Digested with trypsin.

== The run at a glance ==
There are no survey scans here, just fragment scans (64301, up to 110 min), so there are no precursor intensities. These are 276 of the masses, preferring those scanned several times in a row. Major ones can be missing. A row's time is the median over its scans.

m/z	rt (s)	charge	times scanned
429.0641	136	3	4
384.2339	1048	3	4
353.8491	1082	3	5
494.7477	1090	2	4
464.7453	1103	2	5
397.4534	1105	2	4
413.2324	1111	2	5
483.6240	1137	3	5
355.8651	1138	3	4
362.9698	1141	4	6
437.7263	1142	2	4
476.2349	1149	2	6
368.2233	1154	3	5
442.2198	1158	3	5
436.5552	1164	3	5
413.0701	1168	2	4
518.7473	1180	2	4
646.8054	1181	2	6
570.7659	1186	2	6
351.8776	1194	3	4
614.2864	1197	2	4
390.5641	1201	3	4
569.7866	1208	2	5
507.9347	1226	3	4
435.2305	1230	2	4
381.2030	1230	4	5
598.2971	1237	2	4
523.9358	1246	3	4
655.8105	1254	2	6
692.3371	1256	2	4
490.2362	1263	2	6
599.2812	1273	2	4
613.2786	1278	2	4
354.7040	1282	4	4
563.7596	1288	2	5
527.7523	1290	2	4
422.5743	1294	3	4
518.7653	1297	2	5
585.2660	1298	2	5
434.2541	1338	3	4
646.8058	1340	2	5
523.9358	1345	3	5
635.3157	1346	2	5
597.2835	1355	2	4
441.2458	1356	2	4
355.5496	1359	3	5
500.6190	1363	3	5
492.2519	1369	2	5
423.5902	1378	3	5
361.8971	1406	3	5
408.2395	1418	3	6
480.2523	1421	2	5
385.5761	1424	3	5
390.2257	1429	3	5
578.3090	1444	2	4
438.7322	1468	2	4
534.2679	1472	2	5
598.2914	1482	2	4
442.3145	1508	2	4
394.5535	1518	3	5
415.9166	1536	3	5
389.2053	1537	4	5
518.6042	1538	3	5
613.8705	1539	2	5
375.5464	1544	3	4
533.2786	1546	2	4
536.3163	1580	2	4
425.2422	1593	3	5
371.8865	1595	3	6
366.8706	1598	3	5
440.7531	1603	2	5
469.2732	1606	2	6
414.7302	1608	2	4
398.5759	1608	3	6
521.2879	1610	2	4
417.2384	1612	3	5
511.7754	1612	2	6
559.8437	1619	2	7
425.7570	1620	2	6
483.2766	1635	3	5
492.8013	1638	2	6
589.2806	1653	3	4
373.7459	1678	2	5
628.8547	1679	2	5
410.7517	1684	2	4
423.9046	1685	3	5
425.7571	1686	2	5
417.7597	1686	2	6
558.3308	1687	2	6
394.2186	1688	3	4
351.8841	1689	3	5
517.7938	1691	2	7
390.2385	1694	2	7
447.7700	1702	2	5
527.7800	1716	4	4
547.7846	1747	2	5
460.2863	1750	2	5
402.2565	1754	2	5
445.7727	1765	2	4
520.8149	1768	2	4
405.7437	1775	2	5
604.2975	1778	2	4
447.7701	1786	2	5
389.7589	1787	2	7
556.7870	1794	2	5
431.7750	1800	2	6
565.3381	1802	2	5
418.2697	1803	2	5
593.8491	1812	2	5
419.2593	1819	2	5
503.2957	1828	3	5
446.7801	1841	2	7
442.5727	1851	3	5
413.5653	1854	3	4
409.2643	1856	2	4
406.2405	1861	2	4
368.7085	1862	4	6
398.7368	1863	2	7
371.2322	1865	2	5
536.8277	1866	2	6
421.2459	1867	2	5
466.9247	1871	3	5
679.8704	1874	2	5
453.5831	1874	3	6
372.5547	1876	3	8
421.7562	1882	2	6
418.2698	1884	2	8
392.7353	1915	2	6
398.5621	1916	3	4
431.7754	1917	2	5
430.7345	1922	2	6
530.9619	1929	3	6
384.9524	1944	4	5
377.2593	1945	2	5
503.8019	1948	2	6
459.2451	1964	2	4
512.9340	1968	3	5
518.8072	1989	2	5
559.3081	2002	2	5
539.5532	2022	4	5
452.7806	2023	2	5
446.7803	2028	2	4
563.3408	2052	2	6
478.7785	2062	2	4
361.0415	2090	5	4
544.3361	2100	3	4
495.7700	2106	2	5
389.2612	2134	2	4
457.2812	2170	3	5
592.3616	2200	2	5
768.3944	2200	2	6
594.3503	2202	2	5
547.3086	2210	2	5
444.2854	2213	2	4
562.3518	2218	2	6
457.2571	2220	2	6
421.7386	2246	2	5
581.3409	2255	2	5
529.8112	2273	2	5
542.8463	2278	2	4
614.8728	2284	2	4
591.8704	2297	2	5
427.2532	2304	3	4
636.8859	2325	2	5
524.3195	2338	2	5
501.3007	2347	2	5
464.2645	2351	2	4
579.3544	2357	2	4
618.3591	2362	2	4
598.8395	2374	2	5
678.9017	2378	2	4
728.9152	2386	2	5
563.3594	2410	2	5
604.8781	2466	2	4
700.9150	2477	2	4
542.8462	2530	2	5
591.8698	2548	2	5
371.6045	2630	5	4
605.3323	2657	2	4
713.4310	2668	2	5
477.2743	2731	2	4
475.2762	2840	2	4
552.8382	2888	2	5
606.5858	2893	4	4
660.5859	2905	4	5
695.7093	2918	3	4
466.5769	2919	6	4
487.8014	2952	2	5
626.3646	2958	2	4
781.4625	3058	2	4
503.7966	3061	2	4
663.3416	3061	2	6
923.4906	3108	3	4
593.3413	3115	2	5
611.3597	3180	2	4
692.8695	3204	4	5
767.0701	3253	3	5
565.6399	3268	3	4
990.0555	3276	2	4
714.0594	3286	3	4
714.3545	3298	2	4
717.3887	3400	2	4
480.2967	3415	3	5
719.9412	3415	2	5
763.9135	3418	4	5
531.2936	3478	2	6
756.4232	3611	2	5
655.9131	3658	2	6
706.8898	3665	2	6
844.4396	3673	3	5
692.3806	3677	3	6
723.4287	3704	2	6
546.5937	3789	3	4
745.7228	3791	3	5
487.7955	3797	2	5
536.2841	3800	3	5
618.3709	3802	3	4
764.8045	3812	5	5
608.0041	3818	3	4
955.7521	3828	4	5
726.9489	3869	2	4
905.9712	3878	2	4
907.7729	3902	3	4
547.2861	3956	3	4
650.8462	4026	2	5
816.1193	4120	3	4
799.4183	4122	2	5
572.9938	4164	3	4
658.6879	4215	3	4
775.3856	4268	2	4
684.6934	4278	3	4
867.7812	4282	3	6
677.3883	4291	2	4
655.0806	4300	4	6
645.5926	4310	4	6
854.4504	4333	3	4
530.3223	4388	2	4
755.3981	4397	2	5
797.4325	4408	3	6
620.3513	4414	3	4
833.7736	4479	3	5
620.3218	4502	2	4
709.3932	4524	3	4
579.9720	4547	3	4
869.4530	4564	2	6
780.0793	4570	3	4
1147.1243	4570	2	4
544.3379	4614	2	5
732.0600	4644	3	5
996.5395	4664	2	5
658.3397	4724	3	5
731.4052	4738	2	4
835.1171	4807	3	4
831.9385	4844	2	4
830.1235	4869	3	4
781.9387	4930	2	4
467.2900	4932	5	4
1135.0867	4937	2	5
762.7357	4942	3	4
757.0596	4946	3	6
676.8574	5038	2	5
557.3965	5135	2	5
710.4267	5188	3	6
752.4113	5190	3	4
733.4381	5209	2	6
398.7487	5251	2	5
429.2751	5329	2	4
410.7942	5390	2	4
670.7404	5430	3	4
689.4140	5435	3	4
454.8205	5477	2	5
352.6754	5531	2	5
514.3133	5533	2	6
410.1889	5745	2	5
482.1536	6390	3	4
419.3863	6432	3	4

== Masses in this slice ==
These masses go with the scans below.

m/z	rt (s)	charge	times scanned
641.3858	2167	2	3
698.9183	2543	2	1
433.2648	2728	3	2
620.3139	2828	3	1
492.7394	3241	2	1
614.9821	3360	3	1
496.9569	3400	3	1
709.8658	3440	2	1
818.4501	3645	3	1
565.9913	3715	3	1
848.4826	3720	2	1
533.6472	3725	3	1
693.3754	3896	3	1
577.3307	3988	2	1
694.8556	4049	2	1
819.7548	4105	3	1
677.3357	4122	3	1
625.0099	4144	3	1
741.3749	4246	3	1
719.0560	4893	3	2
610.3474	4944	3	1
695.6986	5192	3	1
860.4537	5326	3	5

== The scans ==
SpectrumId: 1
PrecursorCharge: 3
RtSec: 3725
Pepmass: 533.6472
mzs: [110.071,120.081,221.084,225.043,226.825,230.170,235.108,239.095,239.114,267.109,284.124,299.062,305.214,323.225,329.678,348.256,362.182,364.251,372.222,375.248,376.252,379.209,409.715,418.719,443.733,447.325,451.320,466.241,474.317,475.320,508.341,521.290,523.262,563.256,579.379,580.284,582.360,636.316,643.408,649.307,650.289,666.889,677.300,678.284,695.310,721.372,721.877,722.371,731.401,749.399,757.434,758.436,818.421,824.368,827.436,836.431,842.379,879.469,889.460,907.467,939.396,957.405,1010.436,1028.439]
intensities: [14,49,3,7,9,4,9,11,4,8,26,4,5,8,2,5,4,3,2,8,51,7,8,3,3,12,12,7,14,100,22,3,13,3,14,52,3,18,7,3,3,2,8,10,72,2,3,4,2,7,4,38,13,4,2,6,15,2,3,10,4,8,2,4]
Sequence: [TMTpro]-SEDISALAGK[TMTpro] (prob. 0.90)
Assigned peaks: 305.214: whole tag, 364.251: a1, 451.320: y1, 508.341: y2, 521.290: b2, 579.379: y3, 636.316: b3, 749.399: b4, 818.421: b5-H2O, 836.431: b5, 879.469: a6, 889.460: b6-H2O, 907.467: b6

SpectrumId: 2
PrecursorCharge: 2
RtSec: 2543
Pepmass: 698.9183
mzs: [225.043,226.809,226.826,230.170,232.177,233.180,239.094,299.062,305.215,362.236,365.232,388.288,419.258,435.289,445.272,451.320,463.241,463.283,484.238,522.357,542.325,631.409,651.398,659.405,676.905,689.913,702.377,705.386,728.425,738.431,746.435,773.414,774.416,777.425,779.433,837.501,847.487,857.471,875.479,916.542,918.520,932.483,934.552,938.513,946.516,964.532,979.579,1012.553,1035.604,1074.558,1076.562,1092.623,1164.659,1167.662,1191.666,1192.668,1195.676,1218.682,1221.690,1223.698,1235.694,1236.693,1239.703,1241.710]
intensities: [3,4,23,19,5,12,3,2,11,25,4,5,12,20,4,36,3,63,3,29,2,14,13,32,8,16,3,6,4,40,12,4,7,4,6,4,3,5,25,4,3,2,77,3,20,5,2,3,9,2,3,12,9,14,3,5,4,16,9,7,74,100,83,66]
Sequence: [TMTpro]-GTPVSEAK[TMTpro] (prob. 0.99)
Assigned peaks: 305.215: whole tag, 362.236: b1, 419.258: y5^2, 435.289: a2, 445.272: b2-H2O, 451.320: y1, 463.283: b2, 484.238: internal PVSEA, 522.357: y2, 542.325: b3-H2O, 631.409: a4, 651.398: y3, 659.405: b4, 689.913: prec-H2O^2, 728.425: b5-H2O, 738.431: y4, 746.435: b5, 837.501: y5, 847.487: a6, 857.471: b6-H2O, 875.479: b6, 916.542: y6-H2O, 918.520: a7, 934.552: y6, 946.516: b7, 1035.604: y7

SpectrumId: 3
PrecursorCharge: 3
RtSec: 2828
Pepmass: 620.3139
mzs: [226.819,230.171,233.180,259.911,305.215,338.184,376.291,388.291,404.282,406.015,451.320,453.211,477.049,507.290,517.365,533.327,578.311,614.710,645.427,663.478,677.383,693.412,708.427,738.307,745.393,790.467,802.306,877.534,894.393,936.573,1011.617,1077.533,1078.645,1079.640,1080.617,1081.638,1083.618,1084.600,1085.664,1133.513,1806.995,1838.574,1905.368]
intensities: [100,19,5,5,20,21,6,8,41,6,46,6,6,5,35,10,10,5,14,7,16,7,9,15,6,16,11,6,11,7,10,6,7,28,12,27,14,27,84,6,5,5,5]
Sequence: [TMTpro]-VIQQQGVSM[Oxidation]DDYR (prob. 0.99)
Assigned peaks: 305.215: whole tag, 338.184: y2, 376.291: a1, 404.282: b1, 453.211: y3, 517.365: b2, 645.427: b3, 738.307: y6-CH4SO, 802.306: y6, 894.393: y8-CH4SO

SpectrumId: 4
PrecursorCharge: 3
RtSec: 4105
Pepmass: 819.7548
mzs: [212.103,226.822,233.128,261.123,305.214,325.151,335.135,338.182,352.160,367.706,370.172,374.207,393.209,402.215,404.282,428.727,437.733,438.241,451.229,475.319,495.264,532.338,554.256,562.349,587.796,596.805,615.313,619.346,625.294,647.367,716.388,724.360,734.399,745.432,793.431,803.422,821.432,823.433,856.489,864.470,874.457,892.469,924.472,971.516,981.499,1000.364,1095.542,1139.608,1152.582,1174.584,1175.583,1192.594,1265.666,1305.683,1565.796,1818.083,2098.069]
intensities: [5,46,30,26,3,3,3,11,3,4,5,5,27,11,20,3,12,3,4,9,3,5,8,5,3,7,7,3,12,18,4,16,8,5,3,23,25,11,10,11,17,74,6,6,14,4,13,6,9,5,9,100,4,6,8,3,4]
Sequence: [TMTpro]-VAGDSSAPYLPNGTVVASEYR (prob. 0.99)
Assigned peaks: 212.103: internal PN, 233.128: internal PY-CO, 261.123: internal PY, 305.214: whole tag, 338.182: y2, 370.172: internal PNGT, 374.207: internal PYL, 404.282: b1, 475.319: b2, 532.338: b3, 554.256: y4, 587.796: y11-H2O^2, 596.805: y11^2, 625.294: y5, 647.367: b4, 716.388: b5-H2O, 724.360: y6, 734.399: b5, 793.431: a6, 803.422: b6-H2O, 821.432: b6, 823.433: y7, 864.470: a7, 874.457: b7-H2O, 892.469: b7, 924.472: y8, 971.516: b8-H2O, 981.499: y9, 1095.542: y10, 1152.582: b9, 1174.584: y11-H2O, 1192.594: y11, 1265.666: b10, 1305.683: y12, 1565.796: y14

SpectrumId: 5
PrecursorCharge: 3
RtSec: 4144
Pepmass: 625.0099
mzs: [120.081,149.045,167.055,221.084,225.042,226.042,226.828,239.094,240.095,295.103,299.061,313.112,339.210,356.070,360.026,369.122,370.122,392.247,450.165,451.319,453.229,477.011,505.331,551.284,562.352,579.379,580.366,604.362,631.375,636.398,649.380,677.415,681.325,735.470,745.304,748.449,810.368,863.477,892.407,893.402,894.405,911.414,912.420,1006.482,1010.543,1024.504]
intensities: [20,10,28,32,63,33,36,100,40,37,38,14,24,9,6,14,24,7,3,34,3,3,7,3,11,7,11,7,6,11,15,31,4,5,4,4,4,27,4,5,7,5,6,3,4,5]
Sequence: [TMTpro]-SIGSVDFADPEK[TMTpro] (prob. 0.99)
Assigned peaks: 120.081: imm F, 339.210: y3^2, 392.247: b1, 451.319: y1, 505.331: b2, 562.352: b3, 580.366: y2, 631.375: b4-H2O, 649.380: b4, 677.415: y3, 748.449: b5, 863.477: b6, 1010.543: b7

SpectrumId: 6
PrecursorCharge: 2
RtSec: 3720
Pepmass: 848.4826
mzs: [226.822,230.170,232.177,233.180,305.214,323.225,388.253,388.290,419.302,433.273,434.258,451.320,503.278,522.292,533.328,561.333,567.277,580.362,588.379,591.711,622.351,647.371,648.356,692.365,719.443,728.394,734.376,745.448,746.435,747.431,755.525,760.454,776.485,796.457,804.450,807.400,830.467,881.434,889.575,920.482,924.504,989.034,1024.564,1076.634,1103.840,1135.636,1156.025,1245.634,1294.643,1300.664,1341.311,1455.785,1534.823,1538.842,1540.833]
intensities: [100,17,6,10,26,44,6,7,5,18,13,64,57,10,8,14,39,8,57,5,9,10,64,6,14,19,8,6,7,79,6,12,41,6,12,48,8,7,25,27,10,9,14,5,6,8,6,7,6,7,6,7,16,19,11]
Sequence: [TMTpro]-QQMDLPVEK[TMTpro] (prob. 0.99)
Assigned peaks: 305.214: whole tag, 433.273: b1, 451.320: y1, 561.333: b2, 580.362: y2, 776.485: y4, 807.400: b4, 889.575: y5, 920.482: b5, 1135.636: y7

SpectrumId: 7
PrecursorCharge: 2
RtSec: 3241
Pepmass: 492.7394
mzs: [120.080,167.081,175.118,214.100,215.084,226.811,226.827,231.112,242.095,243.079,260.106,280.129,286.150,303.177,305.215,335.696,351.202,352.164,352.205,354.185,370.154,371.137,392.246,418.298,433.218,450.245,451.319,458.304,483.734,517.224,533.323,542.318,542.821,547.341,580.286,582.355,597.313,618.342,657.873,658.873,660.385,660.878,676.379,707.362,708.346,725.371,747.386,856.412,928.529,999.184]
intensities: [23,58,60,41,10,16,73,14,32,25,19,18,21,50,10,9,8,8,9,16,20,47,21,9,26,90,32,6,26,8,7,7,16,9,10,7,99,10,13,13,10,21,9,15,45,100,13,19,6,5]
Sequence: unidentified

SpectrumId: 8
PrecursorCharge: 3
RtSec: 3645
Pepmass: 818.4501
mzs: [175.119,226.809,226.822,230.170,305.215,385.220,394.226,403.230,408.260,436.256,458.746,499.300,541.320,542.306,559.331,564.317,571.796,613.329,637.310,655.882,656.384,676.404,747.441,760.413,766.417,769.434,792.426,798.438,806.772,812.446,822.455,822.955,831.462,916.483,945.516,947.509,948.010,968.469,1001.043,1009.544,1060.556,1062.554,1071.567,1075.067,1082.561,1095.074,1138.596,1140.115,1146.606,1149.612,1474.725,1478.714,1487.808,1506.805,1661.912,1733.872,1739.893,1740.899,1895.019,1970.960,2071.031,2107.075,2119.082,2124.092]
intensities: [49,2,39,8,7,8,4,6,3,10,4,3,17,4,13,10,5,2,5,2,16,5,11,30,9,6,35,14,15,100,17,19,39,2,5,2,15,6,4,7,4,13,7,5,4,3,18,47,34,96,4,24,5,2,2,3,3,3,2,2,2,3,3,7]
Sequence: [TMTpro]-MQIDSK[TMTpro]PEELDRLDR (prob. 0.99)
Assigned peaks: 175.119: y1, 305.215: whole tag, 385.220: y3-H2O, 394.226: y6^2, 403.230: y3, 408.260: a1, 436.256: b1, 458.746: y7^2, 541.320: y4-H2O, 542.306: y4-NH3, 559.331: y4, 564.317: b2, 571.796: y9^2, 656.384: b6^2, 769.434: b8^2, 792.426: b4, 812.446: prec-H2O^3, 822.455: y11-H2O^2, 822.955: y11-NH3^2, 831.462: y11^2, 916.483: y7, 945.516: y13^2, 948.010: b11^2, 1009.544: y14^2, 1140.115: b14^2, 1661.912: y11, 1895.019: b11

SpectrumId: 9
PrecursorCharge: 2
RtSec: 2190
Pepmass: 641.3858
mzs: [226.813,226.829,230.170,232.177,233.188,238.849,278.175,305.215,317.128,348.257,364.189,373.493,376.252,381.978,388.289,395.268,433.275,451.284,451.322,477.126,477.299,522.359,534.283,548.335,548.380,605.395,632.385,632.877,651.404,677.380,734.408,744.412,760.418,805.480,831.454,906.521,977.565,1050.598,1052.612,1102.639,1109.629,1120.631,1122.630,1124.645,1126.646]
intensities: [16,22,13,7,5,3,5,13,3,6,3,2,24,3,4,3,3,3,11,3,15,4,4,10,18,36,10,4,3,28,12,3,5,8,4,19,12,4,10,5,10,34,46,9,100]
Sequence: [TMTpro]-ATAEGPK[TMTpro] (prob. 0.99)
Assigned peaks: 305.215: whole tag, 348.257: a1, 376.252: b1, 451.322: y1, 477.299: b2, 548.335: b3, 548.380: y2, 605.395: y3, 632.385: prec-H2O^2, 632.877: prec-NH3^2, 677.380: b4, 734.408: b5, 805.480: y5, 831.454: b6, 906.521: y6

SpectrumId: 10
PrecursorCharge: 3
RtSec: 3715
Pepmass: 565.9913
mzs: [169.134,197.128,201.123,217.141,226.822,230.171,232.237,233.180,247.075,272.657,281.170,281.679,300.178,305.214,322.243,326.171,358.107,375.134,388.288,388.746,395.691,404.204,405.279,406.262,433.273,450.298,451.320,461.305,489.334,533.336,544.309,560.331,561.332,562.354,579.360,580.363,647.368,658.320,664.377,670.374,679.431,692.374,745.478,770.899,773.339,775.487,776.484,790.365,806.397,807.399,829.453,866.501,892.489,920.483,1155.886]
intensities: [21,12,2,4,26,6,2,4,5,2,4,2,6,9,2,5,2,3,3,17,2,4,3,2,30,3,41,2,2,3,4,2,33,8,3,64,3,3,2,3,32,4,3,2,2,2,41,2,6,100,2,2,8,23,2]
Same neutral mass as scan 6, at another charge and at about the same time. Recurring here: scan 6's b1, b2, b4, b5, y1, y2 and y4.
Sequence: [TMTpro]-QQMDLPVEK[TMTpro] (prob. 0.99)
Assigned peaks: 169.134: internal PV-CO, 197.128: internal PV, 247.075: internal MD, 281.679: y2-H2O^2, 305.214: whole tag, 326.171: internal DLP, 375.134: internal QMD, 388.746: y4^2, 405.279: a1, 433.273: b1, 451.320: y1, 533.336: a2, 544.309: b2-NH3, 561.332: b2, 562.354: y2-H2O, 580.363: y2, 664.377: a3, 679.431: y3, 692.374: b3, 776.484: y4, 807.399: b4, 892.489: a5, 920.483: b5

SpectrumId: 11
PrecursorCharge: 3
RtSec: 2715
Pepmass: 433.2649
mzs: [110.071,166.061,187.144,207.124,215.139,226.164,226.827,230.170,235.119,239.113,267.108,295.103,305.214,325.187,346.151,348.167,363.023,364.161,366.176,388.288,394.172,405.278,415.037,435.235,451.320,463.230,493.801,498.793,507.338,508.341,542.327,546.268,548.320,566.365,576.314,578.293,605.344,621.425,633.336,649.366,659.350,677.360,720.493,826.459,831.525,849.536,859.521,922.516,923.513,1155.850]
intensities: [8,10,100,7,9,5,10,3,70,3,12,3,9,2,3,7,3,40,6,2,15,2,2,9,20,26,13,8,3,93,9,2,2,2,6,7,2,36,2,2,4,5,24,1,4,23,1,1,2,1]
Sequence: TIPHEVIGK[TMTpro] (prob. 0.99)
Assigned peaks: 110.071: imm H, 187.144: a2, 207.124: internal PH-CO, 215.139: b2, 226.164: y1^2, 235.119: internal PH, 239.113: internal HE-CO, 267.108: internal HE, 305.214: whole tag, 346.151: internal PHE-H2O, 348.167: internal HEV-H2O, 364.161: internal PHE, 366.176: internal HEV, 451.320: y1, 463.230: internal PHEV, 493.801: y6^2, 508.341: y2, 542.327: y7^2, 576.314: internal PHEVI, 578.293: b5, 621.425: y3, 633.336: internal PHEVIG, 649.366: a6, 659.350: b6-H2O, 677.360: b6, 720.493: y4, 831.525: y5-H2O, 849.536: y5

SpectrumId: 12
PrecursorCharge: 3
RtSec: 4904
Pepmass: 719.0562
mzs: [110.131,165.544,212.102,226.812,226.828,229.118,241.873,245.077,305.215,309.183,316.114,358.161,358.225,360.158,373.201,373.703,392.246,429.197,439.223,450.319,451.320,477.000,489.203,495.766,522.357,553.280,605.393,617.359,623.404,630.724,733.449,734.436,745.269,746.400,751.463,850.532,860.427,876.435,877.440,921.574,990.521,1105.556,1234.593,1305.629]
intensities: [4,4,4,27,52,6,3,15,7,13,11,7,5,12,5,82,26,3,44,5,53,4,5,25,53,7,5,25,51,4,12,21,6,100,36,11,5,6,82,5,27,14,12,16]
Sequence: [TMTpro]-SPQEMIDEAVQTAK[TMTpro] (prob. 0.99)
Assigned peaks: 229.118: internal ID, 245.077: internal DE, 305.215: whole tag, 316.114: internal DEA, 358.161: internal IDE, 360.158: internal MID, 392.246: b1, 429.197: internal IDEA, 451.320: y1, 489.203: internal EMID, 522.357: y2, 605.393: y3-H2O, 617.359: b3, 623.404: y3, 733.449: y4-H2O, 734.436: y4-NH3, 746.400: b4, 751.463: y4, 850.532: y5, 877.440: b5, 921.574: y6, 990.521: b6, 1105.556: b7, 1234.593: b8, 1305.629: b9

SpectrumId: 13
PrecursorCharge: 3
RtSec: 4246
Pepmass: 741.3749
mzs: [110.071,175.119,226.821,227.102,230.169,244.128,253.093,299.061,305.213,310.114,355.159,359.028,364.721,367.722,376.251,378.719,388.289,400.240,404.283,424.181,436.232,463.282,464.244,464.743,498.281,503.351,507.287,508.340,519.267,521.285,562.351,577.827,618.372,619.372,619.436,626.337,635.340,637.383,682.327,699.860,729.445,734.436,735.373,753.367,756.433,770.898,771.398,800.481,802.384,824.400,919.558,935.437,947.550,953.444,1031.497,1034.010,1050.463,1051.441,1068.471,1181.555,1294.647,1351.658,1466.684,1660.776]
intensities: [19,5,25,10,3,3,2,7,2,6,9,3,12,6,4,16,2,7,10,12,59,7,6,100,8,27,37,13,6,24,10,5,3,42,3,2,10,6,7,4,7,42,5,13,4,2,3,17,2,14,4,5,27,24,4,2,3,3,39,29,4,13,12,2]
Sequence: [TMTpro]-ASVGHDGLIDEAAYSWAR (prob. 0.99)
Assigned peaks: 110.071: imm H, 175.119: y1, 244.128: internal SVG, 253.093: internal HD, 305.213: whole tag, 310.114: internal GHD, 376.251: b1, 378.719: b5^2, 436.232: b6^2, 463.282: b2, 464.743: b7^2, 519.267: y4, 521.285: b8^2, 562.351: b3, 577.827: b9^2, 619.372: b4, 626.337: b10-H2O^2, 635.340: b10^2, 682.327: y5, 699.860: b11^2, 735.373: b12^2, 753.367: y6, 756.433: b5, 770.898: b13^2, 771.398: b13^2 M+1, 802.384: y14^2, 824.400: y7, 935.437: y8-H2O, 953.444: y8, 1050.463: y9-H2O, 1051.441: y9-NH3, 1068.471: y9, 1181.555: y10, 1294.647: y11, 1351.658: y12, 1466.684: y13, 1660.776: y15
Likely also present: [TMTpro]-VVPEAFPEQSVPEGK[TMTpro]/3 at m/z 741.08, with 503.351: b2, 508.340: y2, 637.383: y3, 729.445: b4, 734.436: y4, 800.481: b5, 947.550: b6

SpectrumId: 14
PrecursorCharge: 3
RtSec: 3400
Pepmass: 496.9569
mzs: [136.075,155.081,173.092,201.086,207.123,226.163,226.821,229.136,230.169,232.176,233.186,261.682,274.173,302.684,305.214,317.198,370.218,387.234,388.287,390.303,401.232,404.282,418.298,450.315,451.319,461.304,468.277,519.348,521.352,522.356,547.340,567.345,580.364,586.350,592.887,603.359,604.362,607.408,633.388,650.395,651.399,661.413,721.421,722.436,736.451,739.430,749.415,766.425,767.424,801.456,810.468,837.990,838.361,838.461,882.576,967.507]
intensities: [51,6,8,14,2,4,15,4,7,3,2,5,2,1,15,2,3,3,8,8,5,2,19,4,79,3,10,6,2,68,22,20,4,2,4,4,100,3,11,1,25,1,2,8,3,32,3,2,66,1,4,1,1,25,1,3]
Sequence: [TMTpro]-LEGYAEAK[TMTpro] (prob. 0.99)
Assigned peaks: 136.075: imm Y, 173.092: internal AE-CO, 201.086: internal AE, 226.163: y1^2, 261.682: y2^2, 305.214: whole tag, 317.198: y3-H2O^2, 390.303: a1, 418.298: b1, 451.319: y1, 519.348: a2, 522.356: y2, 547.340: b2, 586.350: b3-H2O, 604.362: b3, 633.388: y3-H2O, 651.399: y3, 722.436: y4, 739.430: a4, 749.415: b4-H2O, 767.424: b4, 810.468: a5, 838.461: b5, 967.507: b6

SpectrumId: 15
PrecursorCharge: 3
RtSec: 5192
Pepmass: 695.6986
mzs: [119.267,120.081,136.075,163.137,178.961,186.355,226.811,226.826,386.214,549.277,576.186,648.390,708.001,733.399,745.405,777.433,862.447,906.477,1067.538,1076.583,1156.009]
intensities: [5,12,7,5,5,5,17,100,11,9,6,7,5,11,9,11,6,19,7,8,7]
Sequence: [TMTpro]-TELEELGFEALYPNR (prob. 0.99)
Assigned peaks: 120.081: imm F, 136.075: imm Y, 386.214: y3, 549.277: y4, 648.390: b3, 733.399: y6, 777.433: b4, 862.447: y7, 906.477: b5, 1076.583: b7

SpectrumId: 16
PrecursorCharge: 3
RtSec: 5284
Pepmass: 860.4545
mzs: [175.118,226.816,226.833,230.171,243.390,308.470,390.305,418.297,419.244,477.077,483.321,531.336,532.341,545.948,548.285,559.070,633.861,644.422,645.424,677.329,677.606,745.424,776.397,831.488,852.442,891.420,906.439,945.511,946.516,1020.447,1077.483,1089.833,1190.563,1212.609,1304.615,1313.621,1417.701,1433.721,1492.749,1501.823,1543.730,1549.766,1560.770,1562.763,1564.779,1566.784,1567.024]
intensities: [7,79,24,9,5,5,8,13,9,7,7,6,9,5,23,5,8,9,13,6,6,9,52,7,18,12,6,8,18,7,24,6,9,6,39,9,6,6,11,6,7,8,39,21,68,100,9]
Sequence: no confident match

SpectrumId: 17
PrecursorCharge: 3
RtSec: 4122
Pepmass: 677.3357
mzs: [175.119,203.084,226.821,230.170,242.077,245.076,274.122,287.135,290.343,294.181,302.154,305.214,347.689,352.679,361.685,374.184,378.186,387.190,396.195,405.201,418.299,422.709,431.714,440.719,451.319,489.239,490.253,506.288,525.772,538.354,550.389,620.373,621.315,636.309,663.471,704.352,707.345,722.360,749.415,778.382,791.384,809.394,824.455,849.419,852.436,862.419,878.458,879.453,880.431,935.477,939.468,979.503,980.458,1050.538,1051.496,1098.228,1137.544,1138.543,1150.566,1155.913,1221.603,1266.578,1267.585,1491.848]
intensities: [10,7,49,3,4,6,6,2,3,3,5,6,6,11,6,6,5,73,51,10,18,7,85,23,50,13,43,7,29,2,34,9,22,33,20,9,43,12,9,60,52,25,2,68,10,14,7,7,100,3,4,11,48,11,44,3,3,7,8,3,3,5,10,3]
Sequence: [TMTpro]-GGSDTSAVAMAAAFNAER (prob. 0.99)
Assigned peaks: 175.119: y1, 203.084: internal AM, 274.122: internal AMA, 287.135: y2-NH3, 302.154: internal VAM, 305.214: whole tag, 489.239: y4, 506.288: b3, 621.315: b4, 636.309: y5, 704.352: b5-H2O, 707.345: y6, 722.360: b5, 778.382: y7, 791.384: b6-H2O, 809.394: b6, 849.419: y8, 852.436: a7, 862.419: b7-H2O, 880.431: b7, 979.503: b8, 980.458: y9, 1050.538: b9, 1051.496: y10, 1150.566: y11, 1221.603: y12

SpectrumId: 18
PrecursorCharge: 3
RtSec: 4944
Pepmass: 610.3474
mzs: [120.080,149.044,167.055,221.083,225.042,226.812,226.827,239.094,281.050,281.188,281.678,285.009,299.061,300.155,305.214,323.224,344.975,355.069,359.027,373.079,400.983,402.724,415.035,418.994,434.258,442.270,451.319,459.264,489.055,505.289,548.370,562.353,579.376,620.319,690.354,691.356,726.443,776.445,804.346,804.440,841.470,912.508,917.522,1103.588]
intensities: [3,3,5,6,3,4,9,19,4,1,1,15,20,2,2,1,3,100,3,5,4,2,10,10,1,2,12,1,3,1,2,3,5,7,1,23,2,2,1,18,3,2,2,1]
Sequence: [TMTpro]-EADAILADFQK[TMTpro] (prob. 0.99)
Assigned peaks: 120.080: imm F, 281.678: y2-NH3^2, 300.155: internal DAI, 305.214: whole tag, 434.258: b1, 451.319: y1, 505.289: b2, 562.353: y2-NH3, 579.376: y2, 620.319: b3, 691.356: b4, 726.443: y3, 776.445: a5, 804.440: b5, 841.470: y4, 912.508: y5, 917.522: b6, 1103.588: b8

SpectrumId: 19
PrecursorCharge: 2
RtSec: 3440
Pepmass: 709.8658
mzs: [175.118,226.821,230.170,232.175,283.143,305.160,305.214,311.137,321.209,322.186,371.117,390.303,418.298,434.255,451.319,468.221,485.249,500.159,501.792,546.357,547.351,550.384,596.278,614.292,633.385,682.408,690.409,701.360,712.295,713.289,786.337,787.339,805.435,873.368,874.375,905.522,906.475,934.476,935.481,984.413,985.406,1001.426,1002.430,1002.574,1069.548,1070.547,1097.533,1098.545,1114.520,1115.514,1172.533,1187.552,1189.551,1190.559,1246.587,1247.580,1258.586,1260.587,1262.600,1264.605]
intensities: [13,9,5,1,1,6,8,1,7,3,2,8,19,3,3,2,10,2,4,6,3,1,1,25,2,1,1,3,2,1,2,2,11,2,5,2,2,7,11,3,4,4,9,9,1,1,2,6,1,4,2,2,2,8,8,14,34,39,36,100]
Sequence: [TMTpro]-LQSGDEYFR (prob. 0.99)
Assigned peaks: 175.118: y1, 305.160: y2-NH3, 305.214: whole tag, 322.186: y2, 390.303: a1, 418.298: b1, 468.221: y3-NH3, 485.249: y3, 546.357: b2, 596.278: y4-H2O, 614.292: y4, 633.385: b3, 690.409: b4, 712.295: y5-NH3, 786.337: y6, 805.435: b5, 873.368: y7, 934.476: b6, 984.413: y8-NH3, 1001.426: y8, 1069.548: a7, 1070.547: a7 M+1, 1097.533: b7

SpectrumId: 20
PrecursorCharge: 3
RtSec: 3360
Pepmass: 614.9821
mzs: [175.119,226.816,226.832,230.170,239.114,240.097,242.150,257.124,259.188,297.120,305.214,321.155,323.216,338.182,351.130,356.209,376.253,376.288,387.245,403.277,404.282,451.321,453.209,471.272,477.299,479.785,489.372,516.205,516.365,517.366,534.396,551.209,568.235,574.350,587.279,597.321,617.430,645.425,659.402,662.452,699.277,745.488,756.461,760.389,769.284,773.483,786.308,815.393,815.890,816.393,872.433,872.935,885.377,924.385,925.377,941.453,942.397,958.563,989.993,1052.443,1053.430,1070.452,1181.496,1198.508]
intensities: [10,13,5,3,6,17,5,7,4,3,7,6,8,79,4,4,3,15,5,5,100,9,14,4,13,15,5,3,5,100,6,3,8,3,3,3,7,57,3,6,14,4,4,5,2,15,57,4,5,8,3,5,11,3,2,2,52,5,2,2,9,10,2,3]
Relative to scan 3, the neutral mass is about 16.00 Da lighter. The peaks in common include that scan's b1, b2, b3, y2 and y3. Moved by the same mass: scan 3's y6 to 786.308.
Sequence: [TMTpro]-VIQQQGVSMDDYR (prob. 0.99)
Assigned peaks: 175.119: y1, 242.150: internal IQ, 257.124: internal QQ, 305.214: whole tag, 321.155: y2-NH3, 338.182: y2, 376.288: a1, 404.282: b1, 453.209: y3, 489.372: a2, 517.366: b2, 551.209: y4-NH3, 568.235: y4, 617.430: a3, 645.425: b3, 699.277: y5, 745.488: a4, 756.461: b4-NH3, 769.284: y6-NH3, 773.483: b4, 786.308: y6, 885.377: y7, 924.385: y8-H2O, 925.377: y8-NH3, 942.397: y8, 958.563: b6, 1052.443: y9-H2O, 1053.430: y9-NH3, 1070.452: y9, 1181.496: y10-NH3, 1198.508: y10

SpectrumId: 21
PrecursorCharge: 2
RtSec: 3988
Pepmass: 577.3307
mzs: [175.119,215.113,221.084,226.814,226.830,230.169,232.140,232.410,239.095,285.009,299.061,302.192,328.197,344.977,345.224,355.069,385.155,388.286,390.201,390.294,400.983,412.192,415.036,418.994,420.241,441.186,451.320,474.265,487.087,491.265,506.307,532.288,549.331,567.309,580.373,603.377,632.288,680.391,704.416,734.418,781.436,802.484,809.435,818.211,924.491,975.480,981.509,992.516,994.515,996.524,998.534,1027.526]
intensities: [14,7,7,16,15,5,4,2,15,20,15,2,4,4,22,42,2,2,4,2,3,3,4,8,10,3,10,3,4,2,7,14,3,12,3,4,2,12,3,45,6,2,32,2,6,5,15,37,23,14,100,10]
Sequence: [TMTpro]-DFIEIGR (prob. 0.99)
Assigned peaks: 175.119: y1, 215.113: y2-NH3, 232.140: y2, 328.197: y3-NH3, 345.224: y3, 390.201: internal FIE, 420.241: b1, 474.265: y4, 567.309: b2, 680.391: b3, 734.418: y6, 781.436: a4, 809.435: b4

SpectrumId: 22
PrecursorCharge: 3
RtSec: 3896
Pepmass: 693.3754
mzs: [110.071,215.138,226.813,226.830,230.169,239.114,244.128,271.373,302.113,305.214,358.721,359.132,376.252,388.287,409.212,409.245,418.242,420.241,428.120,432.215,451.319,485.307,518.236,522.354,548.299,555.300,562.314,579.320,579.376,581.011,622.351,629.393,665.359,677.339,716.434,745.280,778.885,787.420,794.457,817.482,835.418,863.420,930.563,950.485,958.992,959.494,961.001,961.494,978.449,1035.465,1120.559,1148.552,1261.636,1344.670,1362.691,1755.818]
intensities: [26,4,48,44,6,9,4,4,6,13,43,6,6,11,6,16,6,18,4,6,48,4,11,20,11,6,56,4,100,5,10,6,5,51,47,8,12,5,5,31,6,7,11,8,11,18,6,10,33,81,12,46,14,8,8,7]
Sequence: [TMTpro]-DQEWN[Deamidated]GIITHGAK[TMTpro] (prob. 0.99)
Assigned peaks: 110.071: imm H, 215.138: internal IT, 239.114: internal TH, 302.113: internal WN[Deamidated], 305.214: whole tag, 358.721: y4^2, 359.132: internal WN[Deamidated]G, 409.245: y5^2, 420.241: b1, 451.319: y1, 522.354: y2, 548.299: b2, 579.376: y3, 677.339: b3, 716.434: y4, 778.885: b11^2, 817.482: y5, 863.420: b4, 930.563: y6, 978.449: b5, 1035.465: b6, 1120.559: a7, 1148.552: b7, 1261.636: b8, 1344.670: b9-H2O, 1362.691: b9

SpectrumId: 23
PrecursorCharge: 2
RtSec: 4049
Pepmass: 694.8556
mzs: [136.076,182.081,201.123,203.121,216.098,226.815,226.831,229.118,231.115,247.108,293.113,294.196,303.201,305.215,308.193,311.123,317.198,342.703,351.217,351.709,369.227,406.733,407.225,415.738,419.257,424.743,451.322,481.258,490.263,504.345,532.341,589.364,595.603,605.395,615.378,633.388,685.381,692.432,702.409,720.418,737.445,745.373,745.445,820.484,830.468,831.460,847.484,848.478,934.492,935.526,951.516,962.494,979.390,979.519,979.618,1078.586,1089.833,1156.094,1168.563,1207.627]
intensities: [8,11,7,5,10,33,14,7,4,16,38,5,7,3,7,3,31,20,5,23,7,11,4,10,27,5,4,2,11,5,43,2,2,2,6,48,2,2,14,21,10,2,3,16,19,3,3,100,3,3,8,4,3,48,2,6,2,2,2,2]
Sequence: [TMTpro]-NLTSQMVEY (prob. 0.99)
Assigned peaks: 136.076: imm Y, 182.081: y1, 201.123: internal VE-CO, 203.121: internal MV-CO, 216.098: internal SQ, 229.118: internal VE, 231.115: internal MV, 293.113: y2-H2O, 305.215: whole tag, 311.123: y2, 419.257: b1, 504.345: a2, 532.341: b2, 605.395: a3, 615.378: b3-H2O, 633.388: b3, 702.409: b4-H2O, 720.418: b4, 820.484: a5, 830.468: b5-H2O, 848.478: b5, 962.494: b6-NH3, 979.519: b6, 1078.586: b7, 1207.627: b8

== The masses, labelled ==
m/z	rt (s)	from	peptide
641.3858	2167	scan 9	[TMTpro]-ATAEGPK[TMTpro]
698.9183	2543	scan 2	[TMTpro]-GTPVSEAK[TMTpro]
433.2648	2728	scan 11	TIPHEVIGK[TMTpro]
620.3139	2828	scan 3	[TMTpro]-VIQQQGVSM[Oxidation]DDYR
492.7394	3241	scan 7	unknown
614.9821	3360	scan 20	[TMTpro]-VIQQQGVSMDDYR
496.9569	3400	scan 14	[TMTpro]-LEGYAEAK[TMTpro]
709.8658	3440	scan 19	[TMTpro]-LQSGDEYFR
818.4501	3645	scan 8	[TMTpro]-MQIDSK[TMTpro]PEELDRLDR
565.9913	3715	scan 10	[TMTpro]-QQMDLPVEK[TMTpro]
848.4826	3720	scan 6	[TMTpro]-QQMDLPVEK[TMTpro]
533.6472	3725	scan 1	[TMTpro]-SEDISALAGK[TMTpro]
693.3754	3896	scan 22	[TMTpro]-DQEWN[Deamidated]GIITHGAK[TMTpro]
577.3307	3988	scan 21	[TMTpro]-DFIEIGR
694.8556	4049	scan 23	[TMTpro]-NLTSQMVEY
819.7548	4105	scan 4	[TMTpro]-VAGDSSAPYLPNGTVVASEYR
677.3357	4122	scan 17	[TMTpro]-GGSDTSAVAMAAAFNAER
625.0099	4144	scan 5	[TMTpro]-SIGSVDFADPEK[TMTpro]
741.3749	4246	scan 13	[TMTpro]-ASVGHDGLIDEAAYSWAR
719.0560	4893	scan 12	[TMTpro]-SPQEMIDEAVQTAK[TMTpro]
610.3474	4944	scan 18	[TMTpro]-EADAILADFQK[TMTpro]
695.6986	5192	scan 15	[TMTpro]-TELEELGFEALYPNR
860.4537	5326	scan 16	unknown